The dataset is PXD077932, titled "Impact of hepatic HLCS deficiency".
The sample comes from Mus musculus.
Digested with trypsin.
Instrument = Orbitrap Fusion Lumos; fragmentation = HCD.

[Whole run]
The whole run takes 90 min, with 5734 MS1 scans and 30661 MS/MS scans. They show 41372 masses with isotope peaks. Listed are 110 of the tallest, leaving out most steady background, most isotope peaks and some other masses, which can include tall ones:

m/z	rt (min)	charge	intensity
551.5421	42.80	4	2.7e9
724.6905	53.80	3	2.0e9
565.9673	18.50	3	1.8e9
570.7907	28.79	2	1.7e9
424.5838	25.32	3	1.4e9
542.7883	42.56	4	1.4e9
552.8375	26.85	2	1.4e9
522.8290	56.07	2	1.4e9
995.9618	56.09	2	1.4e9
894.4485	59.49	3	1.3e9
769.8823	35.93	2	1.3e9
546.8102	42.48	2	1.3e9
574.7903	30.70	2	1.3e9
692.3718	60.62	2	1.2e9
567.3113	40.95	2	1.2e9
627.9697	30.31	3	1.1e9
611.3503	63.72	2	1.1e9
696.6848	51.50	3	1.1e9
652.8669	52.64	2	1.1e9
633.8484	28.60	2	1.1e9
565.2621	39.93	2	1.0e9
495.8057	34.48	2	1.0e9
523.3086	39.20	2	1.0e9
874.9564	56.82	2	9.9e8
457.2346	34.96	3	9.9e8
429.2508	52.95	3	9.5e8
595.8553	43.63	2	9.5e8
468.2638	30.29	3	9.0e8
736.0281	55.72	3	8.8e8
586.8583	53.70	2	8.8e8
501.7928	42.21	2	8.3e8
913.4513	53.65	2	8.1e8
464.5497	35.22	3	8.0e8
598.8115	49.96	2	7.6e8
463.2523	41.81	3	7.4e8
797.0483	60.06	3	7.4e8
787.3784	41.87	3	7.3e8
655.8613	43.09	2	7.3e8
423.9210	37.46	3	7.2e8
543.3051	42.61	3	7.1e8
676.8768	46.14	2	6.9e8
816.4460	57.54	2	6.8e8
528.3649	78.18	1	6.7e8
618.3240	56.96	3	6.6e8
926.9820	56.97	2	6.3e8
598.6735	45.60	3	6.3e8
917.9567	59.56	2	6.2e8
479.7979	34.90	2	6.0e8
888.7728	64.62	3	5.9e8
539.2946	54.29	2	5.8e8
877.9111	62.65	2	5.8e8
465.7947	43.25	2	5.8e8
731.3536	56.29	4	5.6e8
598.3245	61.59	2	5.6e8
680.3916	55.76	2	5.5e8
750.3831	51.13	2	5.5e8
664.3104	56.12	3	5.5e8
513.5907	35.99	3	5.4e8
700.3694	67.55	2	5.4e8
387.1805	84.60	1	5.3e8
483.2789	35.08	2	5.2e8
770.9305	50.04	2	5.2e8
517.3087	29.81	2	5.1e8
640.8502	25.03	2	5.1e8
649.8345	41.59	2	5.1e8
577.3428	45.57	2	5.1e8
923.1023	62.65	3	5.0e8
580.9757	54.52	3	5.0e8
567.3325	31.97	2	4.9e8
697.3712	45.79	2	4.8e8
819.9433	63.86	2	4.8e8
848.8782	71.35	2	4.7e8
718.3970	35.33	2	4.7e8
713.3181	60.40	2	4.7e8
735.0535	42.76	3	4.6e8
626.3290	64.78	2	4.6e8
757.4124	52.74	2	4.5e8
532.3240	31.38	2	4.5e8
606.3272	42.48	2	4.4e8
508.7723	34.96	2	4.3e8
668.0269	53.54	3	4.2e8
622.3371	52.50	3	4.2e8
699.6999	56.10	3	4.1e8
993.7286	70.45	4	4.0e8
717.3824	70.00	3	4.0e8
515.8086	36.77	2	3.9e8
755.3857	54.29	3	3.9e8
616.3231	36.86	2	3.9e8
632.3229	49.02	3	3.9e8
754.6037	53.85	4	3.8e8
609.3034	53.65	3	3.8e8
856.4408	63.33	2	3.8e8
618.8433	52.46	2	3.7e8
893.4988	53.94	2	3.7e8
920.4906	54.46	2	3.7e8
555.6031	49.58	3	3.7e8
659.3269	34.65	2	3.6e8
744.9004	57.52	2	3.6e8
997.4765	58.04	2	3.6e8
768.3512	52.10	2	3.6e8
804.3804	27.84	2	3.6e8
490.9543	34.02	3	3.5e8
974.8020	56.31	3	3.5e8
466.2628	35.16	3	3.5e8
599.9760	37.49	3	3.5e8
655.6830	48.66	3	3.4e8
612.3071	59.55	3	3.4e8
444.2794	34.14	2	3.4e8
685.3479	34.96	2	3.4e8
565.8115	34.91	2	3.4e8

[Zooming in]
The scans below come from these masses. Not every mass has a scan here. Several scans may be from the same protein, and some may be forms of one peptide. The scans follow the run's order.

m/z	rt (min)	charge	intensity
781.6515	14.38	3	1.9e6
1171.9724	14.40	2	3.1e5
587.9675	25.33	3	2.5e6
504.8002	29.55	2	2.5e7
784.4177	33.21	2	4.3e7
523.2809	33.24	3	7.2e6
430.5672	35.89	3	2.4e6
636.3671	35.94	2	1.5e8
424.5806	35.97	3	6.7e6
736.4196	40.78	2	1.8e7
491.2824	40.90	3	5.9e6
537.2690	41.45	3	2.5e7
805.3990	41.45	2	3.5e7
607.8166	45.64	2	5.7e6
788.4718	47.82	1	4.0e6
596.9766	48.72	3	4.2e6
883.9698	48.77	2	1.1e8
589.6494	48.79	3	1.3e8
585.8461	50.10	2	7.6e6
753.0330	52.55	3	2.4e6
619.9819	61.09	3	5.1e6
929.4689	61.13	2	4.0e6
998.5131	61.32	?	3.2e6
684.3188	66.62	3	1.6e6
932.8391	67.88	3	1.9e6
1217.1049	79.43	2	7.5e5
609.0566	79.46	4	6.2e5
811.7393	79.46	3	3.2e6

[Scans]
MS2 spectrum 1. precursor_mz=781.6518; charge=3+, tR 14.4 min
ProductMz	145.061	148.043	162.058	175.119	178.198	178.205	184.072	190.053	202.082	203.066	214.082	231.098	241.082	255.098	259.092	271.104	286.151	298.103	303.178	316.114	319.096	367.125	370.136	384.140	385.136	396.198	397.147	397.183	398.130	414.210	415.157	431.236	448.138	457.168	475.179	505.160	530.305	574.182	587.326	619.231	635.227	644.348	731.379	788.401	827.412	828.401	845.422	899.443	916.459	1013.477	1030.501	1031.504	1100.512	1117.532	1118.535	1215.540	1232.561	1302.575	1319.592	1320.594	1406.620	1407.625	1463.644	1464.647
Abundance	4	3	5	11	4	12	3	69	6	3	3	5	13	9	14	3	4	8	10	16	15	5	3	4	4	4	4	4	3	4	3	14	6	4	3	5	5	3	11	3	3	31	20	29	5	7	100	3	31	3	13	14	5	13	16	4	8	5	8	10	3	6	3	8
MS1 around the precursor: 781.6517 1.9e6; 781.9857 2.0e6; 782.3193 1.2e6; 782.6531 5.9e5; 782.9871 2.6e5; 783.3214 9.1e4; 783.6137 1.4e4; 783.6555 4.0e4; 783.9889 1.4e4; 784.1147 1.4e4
Candidates:
1. (+42.01)-M(+15.99)EEGSSGGSGSSDSNAGGSGGVQQR | 0.99
Protein: DEP domain-containing mTOR-interacting protein (Deptor, Q570Y9)
Assigned peaks: y1 at 175.119, y2 at 303.178, y3 at 431.236, y4 at 530.305, y5 at 587.326, y6 at 644.348, y7 at 731.379, y8 at 788.401, y9 at 845.422, y10 at 916.459, y11 at 1030.501, y12 at 1117.532, y13 at 1232.561, y14 at 1319.592, y15 at 1406.620, y16 at 1463.644, b1 at 190.053, b2 at 319.096, b3 at 448.138, b4 at 505.160, y2-NH3 at 286.151, y3-NH3 at 414.210, y9-H2O at 827.412, y9-NH3 at 828.401, y11-NH3 at 1013.477, y12-NH3 at 1100.512, y13-NH3 at 1215.540, y14-NH3 at 1302.575, b2-CH4SO at 255.098, b3-CH4SO at 384.140, b5-H2O at 574.182, a1 at 162.058, internal GS at 145.061, internal SN-H2O at 184.072, internal SN at 202.082, internal SD at 203.066, internal EE-CO at 231.098, internal EE-H2O at 241.082, internal EE at 259.092, internal EEG-H2O at 298.103, internal EEG at 316.114, y11+i at 1031.504, y12+i at 1118.535, y14+i at 1320.594

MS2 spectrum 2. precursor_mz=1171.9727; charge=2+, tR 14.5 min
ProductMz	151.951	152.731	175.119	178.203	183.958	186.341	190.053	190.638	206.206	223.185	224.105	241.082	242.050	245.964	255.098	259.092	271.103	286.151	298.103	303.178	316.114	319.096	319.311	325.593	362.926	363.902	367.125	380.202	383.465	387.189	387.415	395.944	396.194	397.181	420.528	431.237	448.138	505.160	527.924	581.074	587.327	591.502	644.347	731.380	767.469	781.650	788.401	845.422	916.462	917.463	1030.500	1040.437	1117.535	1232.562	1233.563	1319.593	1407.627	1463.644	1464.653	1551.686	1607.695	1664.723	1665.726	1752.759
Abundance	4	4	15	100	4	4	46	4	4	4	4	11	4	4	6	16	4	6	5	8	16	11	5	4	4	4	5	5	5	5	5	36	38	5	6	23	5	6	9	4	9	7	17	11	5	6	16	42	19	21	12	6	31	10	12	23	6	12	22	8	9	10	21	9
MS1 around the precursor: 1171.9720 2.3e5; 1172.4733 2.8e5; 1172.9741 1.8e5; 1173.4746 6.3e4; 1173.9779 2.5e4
Same neutral mass as scan 1, in a different charge state and at about the same time. Recurring here: that scan's y8, y9, y10, y11, y12, y13, y14 and y16.
Candidates:
1. (+42.01)-M(+15.99)EEGSSGGSGSSDSNAGGSGGVQQR | 0.99
Protein: DEP domain-containing mTOR-interacting protein (Deptor, Q570Y9)
Assigned peaks: y1 at 175.119, y2 at 303.178, y3 at 431.237, y5 at 587.327, y6 at 644.347, y7 at 731.380, y8 at 788.401, y9 at 845.422, y10 at 916.462, y11 at 1030.500, y12 at 1117.535, y13 at 1232.562, y14 at 1319.593, y16 at 1463.644, y18 at 1607.695, y19 at 1664.723, b1 at 190.053, b2 at 319.096, b3 at 448.138, b4 at 505.160, y2-NH3 at 286.151, b2-CH4SO at 255.098, internal EE-H2O at 241.082, internal EE at 259.092, internal EEG-H2O at 298.103, internal EEG at 316.114, y10+i at 917.463, y13+i at 1233.563

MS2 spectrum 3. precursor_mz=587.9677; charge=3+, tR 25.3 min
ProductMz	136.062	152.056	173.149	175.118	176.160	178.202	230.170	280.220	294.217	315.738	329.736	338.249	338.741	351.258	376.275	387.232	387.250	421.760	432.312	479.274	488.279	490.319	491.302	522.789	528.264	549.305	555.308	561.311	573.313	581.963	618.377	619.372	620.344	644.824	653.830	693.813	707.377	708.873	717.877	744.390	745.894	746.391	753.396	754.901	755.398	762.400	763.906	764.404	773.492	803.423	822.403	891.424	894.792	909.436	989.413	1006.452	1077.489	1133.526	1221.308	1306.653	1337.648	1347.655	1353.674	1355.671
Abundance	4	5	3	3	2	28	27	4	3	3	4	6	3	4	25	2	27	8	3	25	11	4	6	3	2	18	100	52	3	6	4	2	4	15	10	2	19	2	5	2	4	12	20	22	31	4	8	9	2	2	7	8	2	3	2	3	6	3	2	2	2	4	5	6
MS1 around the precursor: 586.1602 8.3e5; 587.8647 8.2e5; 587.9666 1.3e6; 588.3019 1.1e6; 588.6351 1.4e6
Candidates:
1. (+229.16)-K(+229.16)ADS(+79.97)DSEDK(+229.16) | 0.99
Protein: Chromobox protein homolog 1 (Cbx1, P83917)
Assigned peaks: y1 at 376.275, y2 at 491.302, y3 at 620.344, y4 at 707.377, y5 at 822.403, b1(2+) at 294.217, b2(2+) at 329.736, b3 at 773.492, b3(2+) at 387.250, b5(2+) at 528.264, b8(2+) at 693.813, y6-H3PO4 at 891.424, y7-H3PO4 at 1006.452, y8-H3PO4 at 1077.489, b4-H3PO4(2+) at 421.760, b5-H3PO4(2+) at 479.274, b6-H3PO4(2+) at 522.789, b8-H3PO4(2+) at 644.824, parent-H3PO4(3+) at 555.308, parent-H2O(3+) at 581.963, tag ion at 230.170

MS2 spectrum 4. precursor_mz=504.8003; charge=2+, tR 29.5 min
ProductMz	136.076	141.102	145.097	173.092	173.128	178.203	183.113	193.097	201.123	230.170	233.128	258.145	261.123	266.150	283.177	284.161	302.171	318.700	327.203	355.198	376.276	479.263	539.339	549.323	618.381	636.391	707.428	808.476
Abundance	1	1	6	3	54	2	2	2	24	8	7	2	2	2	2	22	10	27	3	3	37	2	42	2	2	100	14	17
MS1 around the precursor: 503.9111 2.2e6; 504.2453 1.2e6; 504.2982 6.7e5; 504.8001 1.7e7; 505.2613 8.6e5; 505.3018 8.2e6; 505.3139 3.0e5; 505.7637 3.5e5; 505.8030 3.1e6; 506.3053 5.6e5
Candidates:
1. TVTAPYK(+229.16) | 0.99
Protein: Acyl-coenzyme A synthetase ACSM5, mitochondrial (Acsm5, Q8BGA8)
Assigned peaks: y1 at 376.276, y2 at 539.339, y3 at 636.391, y4 at 707.428, y5 at 808.476, b2 at 201.123, b3 at 302.171, y3-H2O at 618.381, b2-H2O at 183.113, b3-H2O at 284.161, b4-H2O at 355.198, a2 at 173.128, internal TA-CO at 145.097, internal TA at 173.092, internal PY-CO at 233.128, internal PY at 261.123, imm. Y at 136.076, tag ion at 230.170

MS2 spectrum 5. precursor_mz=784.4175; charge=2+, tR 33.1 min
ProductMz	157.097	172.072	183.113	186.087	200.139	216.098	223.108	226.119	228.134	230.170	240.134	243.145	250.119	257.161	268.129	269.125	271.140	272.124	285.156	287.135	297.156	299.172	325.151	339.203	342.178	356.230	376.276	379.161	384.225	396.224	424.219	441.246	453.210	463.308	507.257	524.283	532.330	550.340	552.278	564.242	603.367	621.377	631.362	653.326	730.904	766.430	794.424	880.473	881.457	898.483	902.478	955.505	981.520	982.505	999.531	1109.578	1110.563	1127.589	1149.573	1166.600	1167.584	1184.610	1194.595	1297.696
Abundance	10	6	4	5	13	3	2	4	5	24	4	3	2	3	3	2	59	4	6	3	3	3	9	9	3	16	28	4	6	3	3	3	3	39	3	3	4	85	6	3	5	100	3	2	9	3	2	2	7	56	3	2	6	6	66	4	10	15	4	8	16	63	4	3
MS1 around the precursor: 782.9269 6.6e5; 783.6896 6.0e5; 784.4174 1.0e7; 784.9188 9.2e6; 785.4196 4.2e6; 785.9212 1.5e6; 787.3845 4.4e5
Candidates:
1. VGNIGQTNYASSK(+229.16) | 0.99
Protein: (3R)-3-hydroxyacyl-CoA dehydrogenase (Hsd17b8, P50171)
Assigned peaks: y1 at 376.276, y2 at 463.308, y3 at 550.340, y4 at 621.377, y6 at 898.483, y7 at 999.531, y8 at 1127.589, y9 at 1184.610, y10 at 1297.696, b2 at 157.097, b3 at 271.140, b4 at 384.225, b5 at 441.246, y3-H2O at 532.330, y4-H2O at 603.367, y5-H2O at 766.430, y6-H2O at 880.473, y6-NH3 at 881.457, y7-H2O at 981.520, y7-NH3 at 982.505, y8-H2O at 1109.578, y8-NH3 at 1110.563, y9-H2O at 1166.600, y9-NH3 at 1167.584, b5-NH3 at 424.219, b6-NH3 at 552.278, b7-NH3 at 653.326, a3 at 243.145, a4 at 356.230, internal GN at 172.072, internal GQ at 186.087, internal NI-CO at 200.139, internal TN at 216.098, internal NI at 228.134, internal GQT-H2O at 269.125, internal GNI at 285.156, internal GQT at 287.135, internal IGQ at 299.172, internal GNIG at 342.178, internal TNY at 379.161, tag ion at 230.170

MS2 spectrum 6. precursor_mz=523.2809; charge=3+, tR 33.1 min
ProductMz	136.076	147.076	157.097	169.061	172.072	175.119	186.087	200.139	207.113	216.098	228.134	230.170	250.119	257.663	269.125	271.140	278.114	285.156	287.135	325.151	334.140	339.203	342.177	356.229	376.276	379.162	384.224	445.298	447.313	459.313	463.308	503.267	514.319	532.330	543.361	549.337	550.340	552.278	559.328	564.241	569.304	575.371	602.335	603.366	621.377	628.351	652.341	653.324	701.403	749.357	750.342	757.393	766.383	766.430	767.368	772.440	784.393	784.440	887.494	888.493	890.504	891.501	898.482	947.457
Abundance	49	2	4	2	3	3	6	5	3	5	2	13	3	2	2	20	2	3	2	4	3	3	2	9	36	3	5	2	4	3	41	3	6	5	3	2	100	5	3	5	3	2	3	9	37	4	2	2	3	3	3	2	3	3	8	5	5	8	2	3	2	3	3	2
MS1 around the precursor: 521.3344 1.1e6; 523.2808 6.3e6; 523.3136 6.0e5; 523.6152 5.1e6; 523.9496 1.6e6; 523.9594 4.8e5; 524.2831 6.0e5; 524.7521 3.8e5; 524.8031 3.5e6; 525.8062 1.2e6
The same neutral mass as scan 5, at another charge and at about the same time. Shared peaks include that scan's b2, b3, b4, y1, y2, y3, y4 and y6.
Candidates:
1. VGNIGQTNYASSK(+229.16) | 0.99
Protein: (3R)-3-hydroxyacyl-CoA dehydrogenase (Hsd17b8, P50171)
Assigned peaks: y1 at 376.276, y2 at 463.308, y3 at 550.340, y4 at 621.377, y5 at 784.440, y6 at 898.482, b2 at 157.097, b3 at 271.140, b4 at 384.224, b6 at 569.304, b8 at 784.393, b9 at 947.457, y2-H2O at 445.298, y3-H2O at 532.330, y4-H2O at 603.366, y5-H2O at 766.430, b6-NH3 at 552.278, b7-H2O at 652.341, b7-NH3 at 653.324, b8-H2O at 766.383, b8-NH3 at 767.368, a4 at 356.229, internal GN at 172.072, internal GQ at 186.087, internal NI-CO at 200.139, internal TN at 216.098, internal NI at 228.134, internal NY-CO at 250.119, internal GQT-H2O at 269.125, internal NY at 278.114, internal GNI at 285.156, internal GQT at 287.135, internal GNIG at 342.177, internal TNY at 379.162, imm. Y at 136.076, tag ion at 230.170

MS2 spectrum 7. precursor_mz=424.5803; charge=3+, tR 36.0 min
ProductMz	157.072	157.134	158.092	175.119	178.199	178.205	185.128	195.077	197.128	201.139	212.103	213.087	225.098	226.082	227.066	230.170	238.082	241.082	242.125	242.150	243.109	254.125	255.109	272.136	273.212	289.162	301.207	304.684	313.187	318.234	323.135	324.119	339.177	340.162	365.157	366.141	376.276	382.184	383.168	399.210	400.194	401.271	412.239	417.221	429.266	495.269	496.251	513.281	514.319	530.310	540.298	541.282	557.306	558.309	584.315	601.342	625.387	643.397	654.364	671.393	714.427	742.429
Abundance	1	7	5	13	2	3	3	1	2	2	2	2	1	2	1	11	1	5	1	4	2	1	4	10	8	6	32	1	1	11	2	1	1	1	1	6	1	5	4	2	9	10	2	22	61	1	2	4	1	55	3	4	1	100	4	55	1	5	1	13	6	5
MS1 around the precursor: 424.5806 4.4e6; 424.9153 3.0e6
Candidates:
1. (+229.16)-AQEIALQNR | 0.99
Protein: Methylcrotonoyl-CoA carboxylase beta chain, mitochondrial (Mccc2, Q3ULD5)
Assigned peaks: y1 at 175.119, y2 at 289.162, y3 at 417.221, y5 at 601.342, y6 at 714.427, b1 at 301.207, b2 at 429.266, b3 at 558.309, b4 at 671.393, b5 at 742.429, y1-NH3 at 158.092, y2-NH3 at 272.136, y3-H2O at 399.210, y3-NH3 at 400.194, y4-NH3 at 513.281, y5-NH3 at 584.315, b2-NH3 at 412.239, b3-H2O at 540.298, b3-NH3 at 541.282, b4-NH3 at 654.364, a1 at 273.212, a2 at 401.271, a4 at 643.397, internal IA-CO at 157.134, internal IA at 185.128, internal LQ at 242.150, internal QN at 243.109, internal ALQ at 313.187, tag ion at 230.170

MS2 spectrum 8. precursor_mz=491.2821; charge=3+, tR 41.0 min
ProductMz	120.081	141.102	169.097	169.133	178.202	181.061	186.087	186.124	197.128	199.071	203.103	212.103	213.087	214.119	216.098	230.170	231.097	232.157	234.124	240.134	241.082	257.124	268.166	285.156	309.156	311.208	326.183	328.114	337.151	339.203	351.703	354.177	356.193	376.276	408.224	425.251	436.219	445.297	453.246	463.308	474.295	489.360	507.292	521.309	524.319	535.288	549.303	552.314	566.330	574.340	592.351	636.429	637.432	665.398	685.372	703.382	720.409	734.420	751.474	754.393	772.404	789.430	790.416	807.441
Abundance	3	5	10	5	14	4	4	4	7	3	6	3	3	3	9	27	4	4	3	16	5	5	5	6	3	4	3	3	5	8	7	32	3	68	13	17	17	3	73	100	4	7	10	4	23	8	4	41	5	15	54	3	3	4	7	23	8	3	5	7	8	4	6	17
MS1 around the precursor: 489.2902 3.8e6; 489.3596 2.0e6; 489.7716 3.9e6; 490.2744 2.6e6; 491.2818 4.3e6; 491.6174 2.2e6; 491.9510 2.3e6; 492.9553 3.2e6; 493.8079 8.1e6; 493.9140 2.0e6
Candidates:
1. VPAANVLSQESK(+229.16) | 0.99
Protein: Isovaleryl-CoA dehydrogenase, mitochondrial (Ivd, Q9JHI5)
Assigned peaks: y1 at 376.276, y2 at 463.308, y2(2+) at 232.157, y3 at 592.351, y4 at 720.409, y5 at 807.441, b2 at 197.128, b3 at 268.166, b4 at 339.203, b5 at 453.246, b6 at 552.314, b7 at 665.398, y2-H2O at 445.297, y3-H2O at 574.340, y4-NH3 at 703.382, y4-H2O(2+) at 351.703, y5-H2O at 789.430, y5-NH3 at 790.416, b5-NH3 at 436.219, b6-NH3 at 535.288, b8-H2O at 734.420, a2 at 169.133, a4 at 311.208, a5 at 425.251, a6 at 524.319, internal PA-CO at 141.102, internal PA at 169.097, internal AN at 186.087, internal NV-CO at 186.124, internal NV at 214.119, internal SQ at 216.098, internal PAA at 240.134, internal AAN at 257.124, internal ANV at 285.156, internal PAAN at 354.177, internal AANV at 356.193, internal PAANVL at 566.330, tag ion at 230.170

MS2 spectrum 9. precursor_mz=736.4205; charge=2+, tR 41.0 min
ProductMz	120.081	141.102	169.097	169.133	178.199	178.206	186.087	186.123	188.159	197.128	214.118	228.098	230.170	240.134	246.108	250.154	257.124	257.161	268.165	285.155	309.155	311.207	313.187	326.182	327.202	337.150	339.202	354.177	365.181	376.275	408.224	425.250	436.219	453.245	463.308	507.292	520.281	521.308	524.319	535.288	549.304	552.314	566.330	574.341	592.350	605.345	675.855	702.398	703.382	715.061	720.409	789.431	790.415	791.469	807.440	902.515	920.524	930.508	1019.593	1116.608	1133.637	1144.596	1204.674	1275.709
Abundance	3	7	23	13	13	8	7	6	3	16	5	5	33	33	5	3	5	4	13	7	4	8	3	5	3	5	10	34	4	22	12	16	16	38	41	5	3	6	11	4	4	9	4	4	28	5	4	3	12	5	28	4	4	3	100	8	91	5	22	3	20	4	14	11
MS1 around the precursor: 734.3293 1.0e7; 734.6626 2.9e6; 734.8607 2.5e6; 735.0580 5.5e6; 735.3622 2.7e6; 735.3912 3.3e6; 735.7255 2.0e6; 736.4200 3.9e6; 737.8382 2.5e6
The same neutral mass as scan 8, at another charge and at about the same time. Recurring here: that scan's b4, b5, b6, y1, y2, y3, y4 and y5.
Candidates:
1. VPAANVLSQESK(+229.16) | 0.99
Protein: Isovaleryl-CoA dehydrogenase, mitochondrial (Ivd, Q9JHI5)
Assigned peaks: y1 at 376.275, y2 at 463.308, y3 at 592.350, y4 at 720.409, y5 at 807.440, y6 at 920.524, y7 at 1019.593, y8 at 1133.637, y9 at 1204.674, y10 at 1275.709, b2 at 197.128, b3 at 268.165, b4 at 339.202, b5 at 453.245, b6 at 552.314, y3-H2O at 574.341, y4-H2O at 702.398, y4-NH3 at 703.382, y5-H2O at 789.431, y5-NH3 at 790.415, y6-H2O at 902.515, y8-NH3 at 1116.608, b3-H2O at 250.154, b5-NH3 at 436.219, b6-NH3 at 535.288, a2 at 169.133, a4 at 311.207, a5 at 425.250, a6 at 524.319, internal PA-CO at 141.102, internal PA at 169.097, internal AN at 186.087, internal NV-CO at 186.123, internal NV at 214.118, internal PAA at 240.134, internal AAN at 257.124, internal ANV at 285.155, internal NVL at 327.202, internal PAAN at 354.177, internal PAANVL at 566.330, tag ion at 230.170

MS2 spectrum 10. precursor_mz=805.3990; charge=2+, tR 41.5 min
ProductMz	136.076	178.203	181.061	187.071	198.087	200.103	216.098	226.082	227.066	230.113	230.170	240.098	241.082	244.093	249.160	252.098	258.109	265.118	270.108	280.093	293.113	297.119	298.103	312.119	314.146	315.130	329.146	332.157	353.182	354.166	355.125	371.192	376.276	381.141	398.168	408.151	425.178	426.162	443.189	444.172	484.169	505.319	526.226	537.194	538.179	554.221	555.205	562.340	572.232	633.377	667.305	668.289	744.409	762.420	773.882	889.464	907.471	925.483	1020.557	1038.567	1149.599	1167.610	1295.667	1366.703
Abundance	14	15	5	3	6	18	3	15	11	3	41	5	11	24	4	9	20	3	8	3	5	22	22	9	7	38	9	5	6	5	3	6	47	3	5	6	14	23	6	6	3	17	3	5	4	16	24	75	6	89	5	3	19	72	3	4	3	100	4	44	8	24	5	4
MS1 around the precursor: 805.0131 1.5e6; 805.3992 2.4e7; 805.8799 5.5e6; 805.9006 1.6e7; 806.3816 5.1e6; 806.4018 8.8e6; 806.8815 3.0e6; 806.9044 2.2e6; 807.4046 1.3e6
Candidates:
1. QDAQELYEAGEK(+229.16) | 0.99
Protein: Annexin A4 (Anxa4, P97429)
Assigned peaks: y1 at 376.276, y2 at 505.319, y3 at 562.340, y4 at 633.377, y5 at 762.420, y6 at 925.483, y7 at 1038.567, y8 at 1167.610, y9 at 1295.667, y10 at 1366.703, b2 at 244.093, b3 at 315.130, b4 at 443.189, b5 at 572.232, y5-H2O at 744.409, y6-H2O at 907.471, y7-H2O at 1020.557, y8-H2O at 1149.599, b2-H2O at 226.082, b2-NH3 at 227.066, b3-H2O at 297.119, b3-NH3 at 298.103, b4-H2O at 425.178, b4-NH3 at 426.162, b5-H2O at 554.221, b5-NH3 at 555.205, b6-H2O at 667.305, b6-NH3 at 668.289, a2 at 216.098, internal DA at 187.071, internal AQ at 200.103, internal QE-CO at 230.113, internal QE-H2O at 240.098, internal QE at 258.109, internal YE-CO at 265.118, internal YE at 293.113, internal AQE at 329.146, internal QEL-H2O at 353.182, internal QEL at 371.192, internal DAQE at 444.172, imm. Y at 136.076, tag ion at 230.170

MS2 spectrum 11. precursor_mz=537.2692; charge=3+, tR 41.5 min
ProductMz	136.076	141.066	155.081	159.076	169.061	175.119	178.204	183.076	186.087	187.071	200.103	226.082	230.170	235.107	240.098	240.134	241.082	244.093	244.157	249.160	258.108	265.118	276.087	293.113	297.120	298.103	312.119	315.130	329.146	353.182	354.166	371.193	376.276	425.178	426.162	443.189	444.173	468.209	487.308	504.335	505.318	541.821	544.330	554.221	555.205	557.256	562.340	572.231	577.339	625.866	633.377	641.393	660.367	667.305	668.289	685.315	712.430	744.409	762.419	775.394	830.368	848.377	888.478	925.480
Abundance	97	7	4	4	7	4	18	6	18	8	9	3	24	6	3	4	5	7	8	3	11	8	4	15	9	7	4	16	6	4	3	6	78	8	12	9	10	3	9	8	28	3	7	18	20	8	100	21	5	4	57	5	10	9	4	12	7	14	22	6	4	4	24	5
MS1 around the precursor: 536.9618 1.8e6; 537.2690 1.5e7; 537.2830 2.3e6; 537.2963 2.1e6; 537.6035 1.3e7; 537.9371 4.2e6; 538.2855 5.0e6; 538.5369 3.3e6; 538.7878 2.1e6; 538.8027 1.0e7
Same neutral mass as scan 10, at another charge and at about the same time. The peaks in common include that scan's b4, b5, y1, y2, y3, y4, y5 and y6.
Candidates:
1. QDAQELYEAGEK(+229.16) | 0.99
Protein: Annexin A4 (Anxa4, P97429)
Assigned peaks: y1 at 376.276, y2 at 505.318, y3 at 562.340, y4 at 633.377, y5 at 762.419, y6 at 925.480, b2 at 244.093, b3 at 315.130, b4 at 443.189, b5 at 572.231, b6 at 685.315, b7 at 848.377, y2-H2O at 487.308, y2-H2O(2+) at 244.157, y3-H2O at 544.330, y5-H2O at 744.409, b2-H2O at 226.082, b3-H2O at 297.120, b3-NH3 at 298.103, b4-H2O at 425.178, b4-NH3 at 426.162, b5-H2O at 554.221, b5-NH3 at 555.205, b6-H2O at 667.305, b6-NH3 at 668.289, b7-H2O at 830.368, internal DA-CO at 159.076, internal DA at 187.071, internal AQ at 200.103, internal QE-H2O at 240.098, internal QE at 258.108, internal YE-CO at 265.118, internal YE at 293.113, internal AQE at 329.146, internal QEL-H2O at 353.182, internal QEL at 371.193, internal DAQE at 444.173, imm. Y at 136.076, tag ion at 230.170

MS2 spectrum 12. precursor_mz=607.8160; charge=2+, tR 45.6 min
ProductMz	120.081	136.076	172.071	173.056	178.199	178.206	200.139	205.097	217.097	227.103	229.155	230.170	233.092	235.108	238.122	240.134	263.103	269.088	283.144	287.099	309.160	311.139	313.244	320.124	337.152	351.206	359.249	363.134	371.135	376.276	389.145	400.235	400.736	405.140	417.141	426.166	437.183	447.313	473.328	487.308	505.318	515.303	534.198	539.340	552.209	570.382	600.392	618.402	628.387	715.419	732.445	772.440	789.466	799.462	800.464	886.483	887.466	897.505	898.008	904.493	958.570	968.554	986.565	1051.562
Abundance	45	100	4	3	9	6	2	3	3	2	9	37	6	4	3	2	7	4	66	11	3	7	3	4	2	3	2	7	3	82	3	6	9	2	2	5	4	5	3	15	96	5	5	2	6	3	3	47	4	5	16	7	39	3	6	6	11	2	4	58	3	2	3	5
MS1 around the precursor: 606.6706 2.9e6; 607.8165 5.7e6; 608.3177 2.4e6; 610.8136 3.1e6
Candidates:
1. YFDGNLEK(+229.16) | 0.99
Protein: E3 ubiquitin-protein ligase ARIH1 (Arih1, Q9Z1K5)
Assigned peaks: y1 at 376.276, y2 at 505.318, y3 at 618.402, y4 at 732.445, y5 at 789.466, y6 at 904.493, y7 at 1051.562, b2 at 311.139, b3 at 426.166, y1-NH3 at 359.249, y2-H2O at 487.308, y3-H2O at 600.392, y4-NH3 at 715.419, y5-NH3 at 772.440, y6-H2O at 886.483, y6-NH3 at 887.466, a2 at 283.144, internal GN at 172.071, internal DG at 173.056, internal FD-CO at 235.108, internal FD at 263.103, internal DGN at 287.099, internal FDG at 320.124, imm. F at 120.081, imm. Y at 136.076, tag ion at 230.170

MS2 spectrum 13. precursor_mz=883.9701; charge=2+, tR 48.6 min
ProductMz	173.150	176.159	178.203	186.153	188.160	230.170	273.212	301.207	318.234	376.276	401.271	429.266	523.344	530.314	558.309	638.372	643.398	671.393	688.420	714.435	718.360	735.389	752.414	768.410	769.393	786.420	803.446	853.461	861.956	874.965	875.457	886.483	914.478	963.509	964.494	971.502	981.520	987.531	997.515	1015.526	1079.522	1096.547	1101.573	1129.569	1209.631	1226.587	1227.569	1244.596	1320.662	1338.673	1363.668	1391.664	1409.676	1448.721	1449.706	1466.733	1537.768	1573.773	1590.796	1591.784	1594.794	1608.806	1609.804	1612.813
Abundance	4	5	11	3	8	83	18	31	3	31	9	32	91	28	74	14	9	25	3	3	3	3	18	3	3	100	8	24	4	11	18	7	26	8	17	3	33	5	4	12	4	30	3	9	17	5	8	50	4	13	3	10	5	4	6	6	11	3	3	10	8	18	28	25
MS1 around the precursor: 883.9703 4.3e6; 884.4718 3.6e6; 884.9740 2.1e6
Candidates:
1. (+229.16)-AQEIDQTNDFK(+229.16) | 0.99
Protein: Isovaleryl-CoA dehydrogenase, mitochondrial (Ivd, Q9JHI5)
Assigned peaks: y1 at 376.276, y2 at 523.344, y3 at 638.372, y4 at 752.414, y5 at 853.461, y6 at 981.520, y7 at 1096.547, y8 at 1209.631, y9 at 1338.673, y10 at 1466.733, b1 at 301.207, b2 at 429.266, b3 at 558.309, b4 at 671.393, b5 at 786.420, b6 at 914.478, b7 at 1015.526, b8 at 1129.569, b9 at 1244.596, b10 at 1391.664, y4-NH3 at 735.389, y6-H2O at 963.509, y6-NH3 at 964.494, y7-NH3 at 1079.522, y9-H2O at 1320.662, y10-H2O at 1448.721, y10-NH3 at 1449.706, b5-H2O at 768.410, b5-NH3 at 769.393, b7-H2O at 997.515, b9-H2O at 1226.587, b9-NH3 at 1227.569, a1 at 273.212, a2 at 401.271, a3 at 530.314, a4 at 643.398, a6 at 886.483, a7 at 987.531, a8 at 1101.573, a10 at 1363.668, parent-H2O(2+) at 874.965, parent-NH3(2+) at 875.457, tag ion at 230.170

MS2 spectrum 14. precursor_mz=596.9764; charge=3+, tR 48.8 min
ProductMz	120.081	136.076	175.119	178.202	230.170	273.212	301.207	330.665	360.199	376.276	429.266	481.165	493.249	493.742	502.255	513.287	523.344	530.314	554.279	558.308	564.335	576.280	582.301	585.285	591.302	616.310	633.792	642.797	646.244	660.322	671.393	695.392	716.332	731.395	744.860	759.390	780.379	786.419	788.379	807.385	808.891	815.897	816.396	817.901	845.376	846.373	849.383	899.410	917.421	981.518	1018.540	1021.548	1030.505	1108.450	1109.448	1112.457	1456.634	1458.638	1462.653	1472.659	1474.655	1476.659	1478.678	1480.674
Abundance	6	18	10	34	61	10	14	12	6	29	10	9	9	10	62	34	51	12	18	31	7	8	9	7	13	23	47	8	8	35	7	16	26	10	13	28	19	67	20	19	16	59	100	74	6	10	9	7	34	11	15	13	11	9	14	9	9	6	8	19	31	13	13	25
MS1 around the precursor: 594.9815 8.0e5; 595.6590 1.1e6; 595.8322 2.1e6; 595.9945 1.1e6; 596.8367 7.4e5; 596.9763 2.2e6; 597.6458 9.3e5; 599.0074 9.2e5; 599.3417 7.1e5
Against scan 13, this peptide measures about 21.98 Da heavier. Recurring here: that scan's b1, b2, b3, b4, y1, y2 and y6.
Candidates:
1. (+229.16)-AQEIDQTNDFK(+229.16) and a sodium ion in place of a proton (+21.982 Da), position not fixed by the fragments | 0.90
Protein: Isovaleryl-CoA dehydrogenase, mitochondrial (Ivd, Q9JHI5)
Assigned peaks: y1 at 376.276, y2 at 523.344, y6 at 981.518, y8(2+) at 616.310, y10(2+) at 744.860, b1 at 301.207, b2 at 429.266, b3 at 558.308, b4 at 671.393, a1 at 273.212, a3 at 530.314, parent-NH3(3+) at 591.302, imm. F at 120.081, tag ion at 230.170

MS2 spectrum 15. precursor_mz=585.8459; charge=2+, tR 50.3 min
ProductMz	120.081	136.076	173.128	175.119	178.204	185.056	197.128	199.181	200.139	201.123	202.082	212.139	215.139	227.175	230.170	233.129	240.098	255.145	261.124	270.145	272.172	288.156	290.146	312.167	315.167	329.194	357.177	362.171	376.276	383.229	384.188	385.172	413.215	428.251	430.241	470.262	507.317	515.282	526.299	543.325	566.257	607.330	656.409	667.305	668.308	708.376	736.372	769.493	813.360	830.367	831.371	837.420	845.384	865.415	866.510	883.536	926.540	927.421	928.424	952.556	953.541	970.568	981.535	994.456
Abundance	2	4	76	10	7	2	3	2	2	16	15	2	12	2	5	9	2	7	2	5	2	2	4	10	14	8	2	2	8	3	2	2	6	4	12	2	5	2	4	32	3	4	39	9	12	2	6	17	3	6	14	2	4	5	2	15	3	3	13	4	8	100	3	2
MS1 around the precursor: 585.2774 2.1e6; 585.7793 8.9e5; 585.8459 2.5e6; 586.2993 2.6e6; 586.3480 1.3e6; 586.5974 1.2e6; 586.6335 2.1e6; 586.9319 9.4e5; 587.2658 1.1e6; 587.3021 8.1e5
Candidates:
1. TVSNLILTGPR | 0.99
Protein: DEP domain-containing mTOR-interacting protein (Deptor, Q570Y9)
Assigned peaks: y1 at 175.119, y2 at 272.172, y3 at 329.194, y4 at 430.241, y5 at 543.325, y6 at 656.409, y7 at 769.493, y8 at 883.536, y9 at 970.568, b2 at 201.123, b3 at 288.156, b5 at 515.282, y2-NH3 at 255.145, y3-NH3 at 312.167, y4-NH3 at 413.215, y5-NH3 at 526.299, y8-NH3 at 866.510, y9-H2O at 952.556, y9-NH3 at 953.541, b3-H2O at 270.145, b4-H2O at 384.188, b4-NH3 at 385.172, a2 at 173.128, internal LT-H2O at 197.128, internal LI-CO at 199.181, internal SN at 202.082, internal LT at 215.139, internal LI at 227.175, internal SNL at 315.167, internal SNLI at 428.251

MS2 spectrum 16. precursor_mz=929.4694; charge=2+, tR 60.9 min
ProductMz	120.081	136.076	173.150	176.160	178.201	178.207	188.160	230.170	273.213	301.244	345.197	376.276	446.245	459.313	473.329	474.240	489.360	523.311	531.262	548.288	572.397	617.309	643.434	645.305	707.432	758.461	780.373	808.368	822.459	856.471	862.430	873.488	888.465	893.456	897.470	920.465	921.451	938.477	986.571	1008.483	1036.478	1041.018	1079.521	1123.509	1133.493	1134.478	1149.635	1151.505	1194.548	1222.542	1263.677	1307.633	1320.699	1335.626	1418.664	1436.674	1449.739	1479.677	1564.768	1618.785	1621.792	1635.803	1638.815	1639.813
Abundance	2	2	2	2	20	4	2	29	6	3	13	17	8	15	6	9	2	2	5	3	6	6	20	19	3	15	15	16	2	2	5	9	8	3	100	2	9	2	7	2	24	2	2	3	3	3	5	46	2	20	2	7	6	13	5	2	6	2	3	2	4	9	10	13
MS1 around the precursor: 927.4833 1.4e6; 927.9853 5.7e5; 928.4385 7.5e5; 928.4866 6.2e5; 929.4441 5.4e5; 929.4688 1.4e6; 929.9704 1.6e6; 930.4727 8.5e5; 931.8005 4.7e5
Candidates:
1. (+229.16)-DEGNYLDDALM(+15.99)K(+229.16) | 0.99
Protein: Annexin A4 (Anxa4, P97429)
Assigned peaks: y1 at 376.276, y2 at 523.311, y4 at 707.432, y5 at 822.459, b1 at 345.197, b2 at 474.240, b3 at 531.262, b4 at 645.305, b5 at 808.368, b6 at 921.451, b7 at 1036.478, b8 at 1151.505, b9 at 1222.542, b10 at 1335.626, y2-CH4SO at 459.313, y3-CH4SO at 572.397, y4-CH4SO at 643.434, y5-CH4SO at 758.461, y6-CH4SO at 873.488, y7-CH4SO at 986.571, y8-CH4SO at 1149.635, y9-CH4SO at 1263.677, y10-CH4SO at 1320.699, y11-CH4SO at 1449.739, b8-H2O at 1133.493, b8-NH3 at 1134.478, b11-CH4SO at 1418.664, a2 at 446.245, a4 at 617.309, a5 at 780.373, a6 at 893.456, a7 at 1008.483, a8 at 1123.509, a9 at 1194.548, a10 at 1307.633, parent-CH4SO(2+) at 897.470, parent-H2O(2+) at 920.465, imm. Y at 136.076, tag ion at 230.170

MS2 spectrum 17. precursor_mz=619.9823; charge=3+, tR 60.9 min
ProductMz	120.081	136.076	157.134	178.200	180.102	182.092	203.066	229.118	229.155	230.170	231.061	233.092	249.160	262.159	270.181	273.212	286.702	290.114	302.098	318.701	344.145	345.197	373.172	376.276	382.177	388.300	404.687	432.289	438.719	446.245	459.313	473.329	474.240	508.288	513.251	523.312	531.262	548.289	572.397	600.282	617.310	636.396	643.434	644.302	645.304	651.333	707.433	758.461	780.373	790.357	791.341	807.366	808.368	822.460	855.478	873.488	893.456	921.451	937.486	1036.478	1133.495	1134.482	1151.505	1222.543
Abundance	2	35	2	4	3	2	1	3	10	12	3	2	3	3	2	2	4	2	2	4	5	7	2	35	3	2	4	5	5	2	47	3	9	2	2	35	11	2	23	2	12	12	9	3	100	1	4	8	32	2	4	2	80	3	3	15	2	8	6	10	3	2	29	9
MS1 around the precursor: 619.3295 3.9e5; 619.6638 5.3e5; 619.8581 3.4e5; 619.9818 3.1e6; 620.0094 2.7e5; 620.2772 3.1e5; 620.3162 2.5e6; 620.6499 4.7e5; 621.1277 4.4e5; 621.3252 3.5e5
The same neutral mass as scan 16, in a different charge state and at about the same time. Shared peaks include that scan's b6, b7, b8, b9, y1, y2, y4 and y5.
Candidates:
1. (+229.16)-DEGNYLDDALM(+15.99)K(+229.16) | 0.99
Protein: Annexin A4 (Anxa4, P97429)
Assigned peaks: y1 at 376.276, y2 at 523.312, y2(2+) at 262.159, y3 at 636.396, y3(2+) at 318.701, y4 at 707.433, y5 at 822.460, y6 at 937.486, b1 at 345.197, b2 at 474.240, b3 at 531.262, b4 at 645.304, b5 at 808.368, b6 at 921.451, b7 at 1036.478, b8 at 1151.505, b9 at 1222.543, y2-CH4SO at 459.313, y3-CH4SO at 572.397, y3-CH4SO(2+) at 286.702, y4-CH4SO at 643.434, y5-CH4SO at 758.461, y6-CH4SO at 873.488, b3-H2O at 513.251, b5-H2O at 790.357, b5-NH3 at 791.341, b8-H2O at 1133.495, b8-NH3 at 1134.482, a2 at 446.245, a4 at 617.310, a5 at 780.373, a6 at 893.456, internal DD-CO at 203.066, internal LD at 229.118, internal DD at 231.061, internal DDA at 302.098, internal LDD at 344.145, imm. Y at 136.076, tag ion at 230.170

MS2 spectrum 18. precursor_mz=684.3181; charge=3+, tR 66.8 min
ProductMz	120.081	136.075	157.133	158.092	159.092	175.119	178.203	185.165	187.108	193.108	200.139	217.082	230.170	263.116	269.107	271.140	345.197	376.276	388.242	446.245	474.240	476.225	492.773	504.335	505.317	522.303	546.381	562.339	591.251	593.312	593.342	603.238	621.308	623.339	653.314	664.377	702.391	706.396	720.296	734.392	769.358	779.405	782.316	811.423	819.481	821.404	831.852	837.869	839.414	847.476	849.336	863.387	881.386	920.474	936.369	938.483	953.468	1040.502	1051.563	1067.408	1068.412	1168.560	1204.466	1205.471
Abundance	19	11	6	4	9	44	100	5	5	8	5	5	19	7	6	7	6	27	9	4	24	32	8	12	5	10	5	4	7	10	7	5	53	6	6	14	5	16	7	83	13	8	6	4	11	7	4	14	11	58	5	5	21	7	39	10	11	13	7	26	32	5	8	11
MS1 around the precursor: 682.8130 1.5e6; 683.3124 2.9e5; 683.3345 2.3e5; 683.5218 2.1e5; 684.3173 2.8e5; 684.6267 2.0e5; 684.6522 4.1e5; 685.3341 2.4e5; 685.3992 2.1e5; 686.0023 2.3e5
Candidates:
1. (+229.16)-DEFLLHMSEEDWDR | 0.99
Protein: (3R)-3-hydroxyacyl-CoA dehydrogenase (Hsd17b8, P50171)
Assigned peaks: y1 at 175.119, y3 at 476.225, y4 at 591.251, y5 at 720.296, y6 at 849.336, y7 at 936.369, y8 at 1067.408, y9 at 1204.466, b1 at 345.197, b2 at 474.240, b3 at 621.308, b4 at 734.392, b5 at 847.476, b6(2+) at 492.773, y1-NH3 at 158.092, a2 at 446.245, a3 at 593.312, a4 at 706.396, a5 at 819.481, internal SE at 217.082, internal HM at 269.107, imm. F at 120.081, imm. W at 159.092, tag ion at 230.170, y8+i at 1068.412, y9+i at 1205.471

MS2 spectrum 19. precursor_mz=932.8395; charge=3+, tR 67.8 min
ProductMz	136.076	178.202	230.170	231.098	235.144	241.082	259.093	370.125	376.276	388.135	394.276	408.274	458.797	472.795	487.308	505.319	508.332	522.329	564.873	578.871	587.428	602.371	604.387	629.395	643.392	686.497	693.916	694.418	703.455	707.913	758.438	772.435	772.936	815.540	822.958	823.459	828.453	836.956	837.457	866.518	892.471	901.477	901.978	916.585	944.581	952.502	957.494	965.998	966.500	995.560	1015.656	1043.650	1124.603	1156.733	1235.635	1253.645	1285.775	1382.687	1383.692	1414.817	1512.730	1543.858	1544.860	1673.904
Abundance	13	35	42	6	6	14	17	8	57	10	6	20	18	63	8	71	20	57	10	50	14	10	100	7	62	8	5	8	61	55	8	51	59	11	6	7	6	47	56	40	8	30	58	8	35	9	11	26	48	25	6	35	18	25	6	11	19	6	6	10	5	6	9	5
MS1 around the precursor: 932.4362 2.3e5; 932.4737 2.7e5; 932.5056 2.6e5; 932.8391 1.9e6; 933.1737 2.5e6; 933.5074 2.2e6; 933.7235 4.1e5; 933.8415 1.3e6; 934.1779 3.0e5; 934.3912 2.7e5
Candidates:
1. (+229.16)-K(+229.16)VEEVLEEEEEEYVVEK(+229.16) | 0.99
Protein: Chromobox protein homolog 1 (Cbx1, P83917)
Assigned peaks: y1 at 376.276, y2 at 505.319, y3 at 604.387, y4 at 703.455, y5 at 866.518, y6 at 995.560, y7 at 1124.603, y8 at 1253.645, y9 at 1382.687, b1 at 587.428, b2 at 686.497, b3 at 815.540, b3(2+) at 408.274, b4 at 944.581, b4(2+) at 472.795, b5 at 1043.650, b5(2+) at 522.329, b6 at 1156.733, b6(2+) at 578.871, b7 at 1285.775, b7(2+) at 643.392, b8 at 1414.817, b8(2+) at 707.913, b9 at 1543.858, b9(2+) at 772.435, b10(2+) at 836.956, b11(2+) at 901.477, b12(2+) at 965.998, y2-H2O at 487.308, y8-H2O at 1235.635, b11-H2O(2+) at 892.471, b12-NH3(2+) at 957.494, a4 at 916.585, a5 at 1015.656, internal EE-CO at 231.098, internal EE-H2O at 241.082, internal EE at 259.093, internal EEE-H2O at 370.125, internal EEE at 388.135, imm. Y at 136.076, tag ion at 230.170, b9(2+)+i at 772.936, b10(2+)+i at 837.457, b11(2+)+i at 901.978, b12(2+)+i at 966.500, y9+i at 1383.692, b9+i at 1544.860

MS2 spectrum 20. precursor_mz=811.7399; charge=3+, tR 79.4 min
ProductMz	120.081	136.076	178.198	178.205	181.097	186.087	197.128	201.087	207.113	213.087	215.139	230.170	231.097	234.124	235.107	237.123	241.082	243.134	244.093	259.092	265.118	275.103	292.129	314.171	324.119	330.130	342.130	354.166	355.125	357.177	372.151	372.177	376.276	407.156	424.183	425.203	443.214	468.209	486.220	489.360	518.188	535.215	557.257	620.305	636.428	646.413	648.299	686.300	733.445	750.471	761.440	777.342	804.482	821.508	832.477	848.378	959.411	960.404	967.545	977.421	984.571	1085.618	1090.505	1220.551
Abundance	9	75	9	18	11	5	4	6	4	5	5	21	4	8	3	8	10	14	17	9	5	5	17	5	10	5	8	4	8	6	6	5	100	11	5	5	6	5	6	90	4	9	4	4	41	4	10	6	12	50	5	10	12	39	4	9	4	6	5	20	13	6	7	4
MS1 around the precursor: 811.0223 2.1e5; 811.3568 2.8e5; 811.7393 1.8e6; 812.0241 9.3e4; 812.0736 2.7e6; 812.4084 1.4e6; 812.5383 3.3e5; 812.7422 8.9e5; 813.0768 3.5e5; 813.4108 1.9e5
Candidates:
1. YQDQLEAEIEETYANFIK(+229.16) | 0.99
Protein: Atlastin-2 (Atl2, Q6PA06)
Assigned peaks: y1 at 376.276, y2 at 489.360, y3 at 636.428, y4 at 750.471, y5 at 821.508, y6 at 984.571, y7 at 1085.618, b2 at 292.129, b3 at 407.156, b4 at 535.215, b5 at 648.299, b6 at 777.342, b7 at 848.378, b8 at 977.421, b9 at 1090.505, y4-NH3 at 733.445, y5-NH3 at 804.482, y6-NH3 at 967.545, b2-NH3 at 275.103, b4-NH3 at 518.188, b8-H2O at 959.411, b8-NH3 at 960.404, a5 at 620.305, internal AN at 186.087, internal EA at 201.087, internal YA-CO at 207.113, internal ET-H2O at 213.087, internal LE-CO at 215.139, internal ET at 231.097, internal YA at 235.107, internal TY-CO at 237.123, internal EE-H2O at 241.082, internal LE at 243.134, internal QD at 244.093, internal EE at 259.092, internal TY at 265.118, internal LEA at 314.171, internal EAE at 330.130, internal EIE-H2O at 354.166, internal DQL at 357.177, internal QDQ at 372.151, internal EIE at 372.177, internal LEAE at 443.214, internal DQLE at 486.220, imm. F at 120.081, imm. Y at 136.076, tag ion at 230.170

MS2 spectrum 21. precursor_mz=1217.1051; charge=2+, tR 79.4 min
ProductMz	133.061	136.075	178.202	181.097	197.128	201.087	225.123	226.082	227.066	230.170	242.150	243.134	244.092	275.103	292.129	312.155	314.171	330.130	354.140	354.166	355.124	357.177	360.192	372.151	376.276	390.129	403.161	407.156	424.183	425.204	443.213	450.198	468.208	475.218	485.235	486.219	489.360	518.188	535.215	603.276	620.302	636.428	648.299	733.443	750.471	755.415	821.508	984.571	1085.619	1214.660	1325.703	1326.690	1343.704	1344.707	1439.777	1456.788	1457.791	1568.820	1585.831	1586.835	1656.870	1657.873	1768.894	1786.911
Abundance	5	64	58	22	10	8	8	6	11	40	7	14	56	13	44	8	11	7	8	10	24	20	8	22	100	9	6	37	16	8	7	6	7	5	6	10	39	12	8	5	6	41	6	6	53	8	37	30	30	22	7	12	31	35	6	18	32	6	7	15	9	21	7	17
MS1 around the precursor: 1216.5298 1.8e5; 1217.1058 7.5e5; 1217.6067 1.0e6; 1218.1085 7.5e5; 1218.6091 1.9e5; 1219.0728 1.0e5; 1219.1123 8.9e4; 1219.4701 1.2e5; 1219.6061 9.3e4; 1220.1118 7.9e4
The same neutral mass as scan 20, in a different charge state and at about the same time. The peaks in common include scan 20's b5, y1, y2, y3, y4, y5, y6 and y7.
Candidates:
1. YQDQLEAEIEETYANFIK(+229.16) | 0.99
Protein: Atlastin-2 (Atl2, Q6PA06)
Assigned peaks: y1 at 376.276, y2 at 489.360, y3 at 636.428, y4 at 750.471, y5 at 821.508, y6 at 984.571, y7 at 1085.619, y8 at 1214.660, y9 at 1343.704, y10 at 1456.788, y11 at 1585.831, y12 at 1656.870, b2 at 292.129, b3 at 407.156, b4 at 535.215, b5 at 648.299, y4-NH3 at 733.443, y9-H2O at 1325.703, y13-NH3 at 1768.894, b2-NH3 at 275.103, b3-NH3 at 390.129, b4-NH3 at 518.188, a5 at 620.302, internal EA at 201.087, internal LE-H2O at 225.123, internal QL at 242.150, internal LE at 243.134, internal QD at 244.092, internal LEA at 314.171, internal EAE at 330.130, internal DQL at 357.177, internal QDQ at 372.151, internal LEAE at 443.213, internal TYAN at 450.198, internal QDQL at 485.235, internal DQLE at 486.219, imm. Y at 136.075, tag ion at 230.170, y9+i at 1344.707

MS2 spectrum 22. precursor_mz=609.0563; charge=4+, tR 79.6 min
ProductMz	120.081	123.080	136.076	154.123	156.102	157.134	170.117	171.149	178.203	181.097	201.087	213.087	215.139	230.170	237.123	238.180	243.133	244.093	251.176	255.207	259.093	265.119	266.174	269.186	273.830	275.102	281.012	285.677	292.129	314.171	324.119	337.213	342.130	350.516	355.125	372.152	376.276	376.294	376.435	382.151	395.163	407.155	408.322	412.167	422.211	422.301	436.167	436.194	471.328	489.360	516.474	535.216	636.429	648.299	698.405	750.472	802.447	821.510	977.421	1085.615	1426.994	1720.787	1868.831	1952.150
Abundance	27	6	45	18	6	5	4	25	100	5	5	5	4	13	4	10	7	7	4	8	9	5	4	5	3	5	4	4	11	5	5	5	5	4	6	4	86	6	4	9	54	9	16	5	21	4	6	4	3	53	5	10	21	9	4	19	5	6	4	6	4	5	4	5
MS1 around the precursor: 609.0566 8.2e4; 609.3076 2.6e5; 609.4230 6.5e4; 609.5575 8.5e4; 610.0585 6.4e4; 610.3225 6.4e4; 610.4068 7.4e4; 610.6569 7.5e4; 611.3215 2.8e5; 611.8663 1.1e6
The same neutral mass as scan 21, in a different charge state and at about the same time. Recurring here: scan 21's b4, b5, y1, y2, y3, y4, y5 and y7.
Candidates:
1. YQDQLEAEIEETYANFIK(+229.16) | 0.99
Protein: Atlastin-2 (Atl2, Q6PA06)
Assigned peaks: y1 at 376.276, y2 at 489.360, y3 at 636.429, y4 at 750.472, y5 at 821.510, y7 at 1085.615, b2 at 292.129, b3 at 407.155, b4 at 535.216, b5 at 648.299, b8 at 977.421, b2-NH3 at 275.102, internal EA at 201.087, internal LE-CO at 215.139, internal TY-CO at 237.123, internal LE at 243.133, internal QD at 244.093, internal EE at 259.093, internal TY at 265.119, internal LEA at 314.171, internal QDQ at 372.152, imm. F at 120.081, imm. Y at 136.076, tag ion at 230.170

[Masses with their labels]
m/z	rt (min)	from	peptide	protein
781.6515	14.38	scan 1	(+42.01)-M(+15.99)EEGSSGGSGSSDSNAGGSGGVQQR	Deptor
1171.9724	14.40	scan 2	(+42.01)-M(+15.99)EEGSSGGSGSSDSNAGGSGGVQQR	Deptor
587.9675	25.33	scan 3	(+229.16)-K(+229.16)ADS(+79.97)DSEDK(+229.16)	Cbx1
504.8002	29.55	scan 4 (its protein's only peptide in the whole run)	TVTAPYK(+229.16)	Acsm5 (rests on one peptide)
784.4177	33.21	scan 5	VGNIGQTNYASSK(+229.16)	Hsd17b8
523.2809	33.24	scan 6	VGNIGQTNYASSK(+229.16)	Hsd17b8
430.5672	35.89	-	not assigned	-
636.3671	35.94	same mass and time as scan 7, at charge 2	(+229.16)-AQEIALQNR	Mccc2
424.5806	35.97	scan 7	(+229.16)-AQEIALQNR	Mccc2
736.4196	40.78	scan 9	VPAANVLSQESK(+229.16)	Ivd
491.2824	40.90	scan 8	VPAANVLSQESK(+229.16)	Ivd
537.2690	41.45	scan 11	QDAQELYEAGEK(+229.16)	Anxa4
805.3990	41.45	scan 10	QDAQELYEAGEK(+229.16)	Anxa4
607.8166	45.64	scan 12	YFDGNLEK(+229.16)	Arih1
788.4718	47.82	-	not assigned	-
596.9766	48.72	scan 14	(+229.16)-AQEIDQTNDFK(+229.16) and a sodium ion in place of a proton (+21.982 Da), position not fixed by the fragments	Ivd
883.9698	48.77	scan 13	(+229.16)-AQEIDQTNDFK(+229.16)	Ivd
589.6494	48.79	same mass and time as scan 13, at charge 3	(+229.16)-AQEIDQTNDFK(+229.16)	Ivd
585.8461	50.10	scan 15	TVSNLILTGPR	Deptor
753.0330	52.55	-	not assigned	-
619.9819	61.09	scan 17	(+229.16)-DEGNYLDDALM(+15.99)K(+229.16)	Anxa4
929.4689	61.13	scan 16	(+229.16)-DEGNYLDDALM(+15.99)K(+229.16)	Anxa4
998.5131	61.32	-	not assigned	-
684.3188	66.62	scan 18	(+229.16)-DEFLLHMSEEDWDR	Hsd17b8
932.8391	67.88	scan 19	(+229.16)-K(+229.16)VEEVLEEEEEEYVVEK(+229.16)	Cbx1
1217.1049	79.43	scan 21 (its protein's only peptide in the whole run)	YQDQLEAEIEETYANFIK(+229.16)	Atl2 (rests on one peptide)
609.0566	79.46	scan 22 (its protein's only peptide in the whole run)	YQDQLEAEIEETYANFIK(+229.16)	Atl2 (rests on one peptide)
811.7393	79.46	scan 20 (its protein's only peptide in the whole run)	YQDQLEAEIEETYANFIK(+229.16)	Atl2 (rests on one peptide)

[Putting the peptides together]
- Scans 1, 2 and 15: 2 peptides of DEP domain-containing mTOR-interacting protein (Deptor, Q570Y9). These scans cover residues 1-25 and 387-397 of its 409 residues.
- Scans 3 and 19: 2 peptides of Chromobox protein homolog 1 (Cbx1, P83917). These scans cover residues 9-25 and 86-94 of its 185 residues.
- Scans 5, 6 and 18: 2 peptides of (3R)-3-hydroxyacyl-CoA dehydrogenase (Hsd17b8, P50171). These scans cover residues 107-120 and 159-171 of its 259 residues.
- Scans 8, 9, 13 and 14: 2 peptides of Isovaleryl-CoA dehydrogenase, mitochondrial (Ivd, Q9JHI5). These scans cover residues 66-76 and 261-272 of its 424 residues.
- Scans 10, 11, 16 and 17: 2 peptides of Annexin A4 (Anxa4, P97429). These scans cover residues 161-184 of its 319 residues.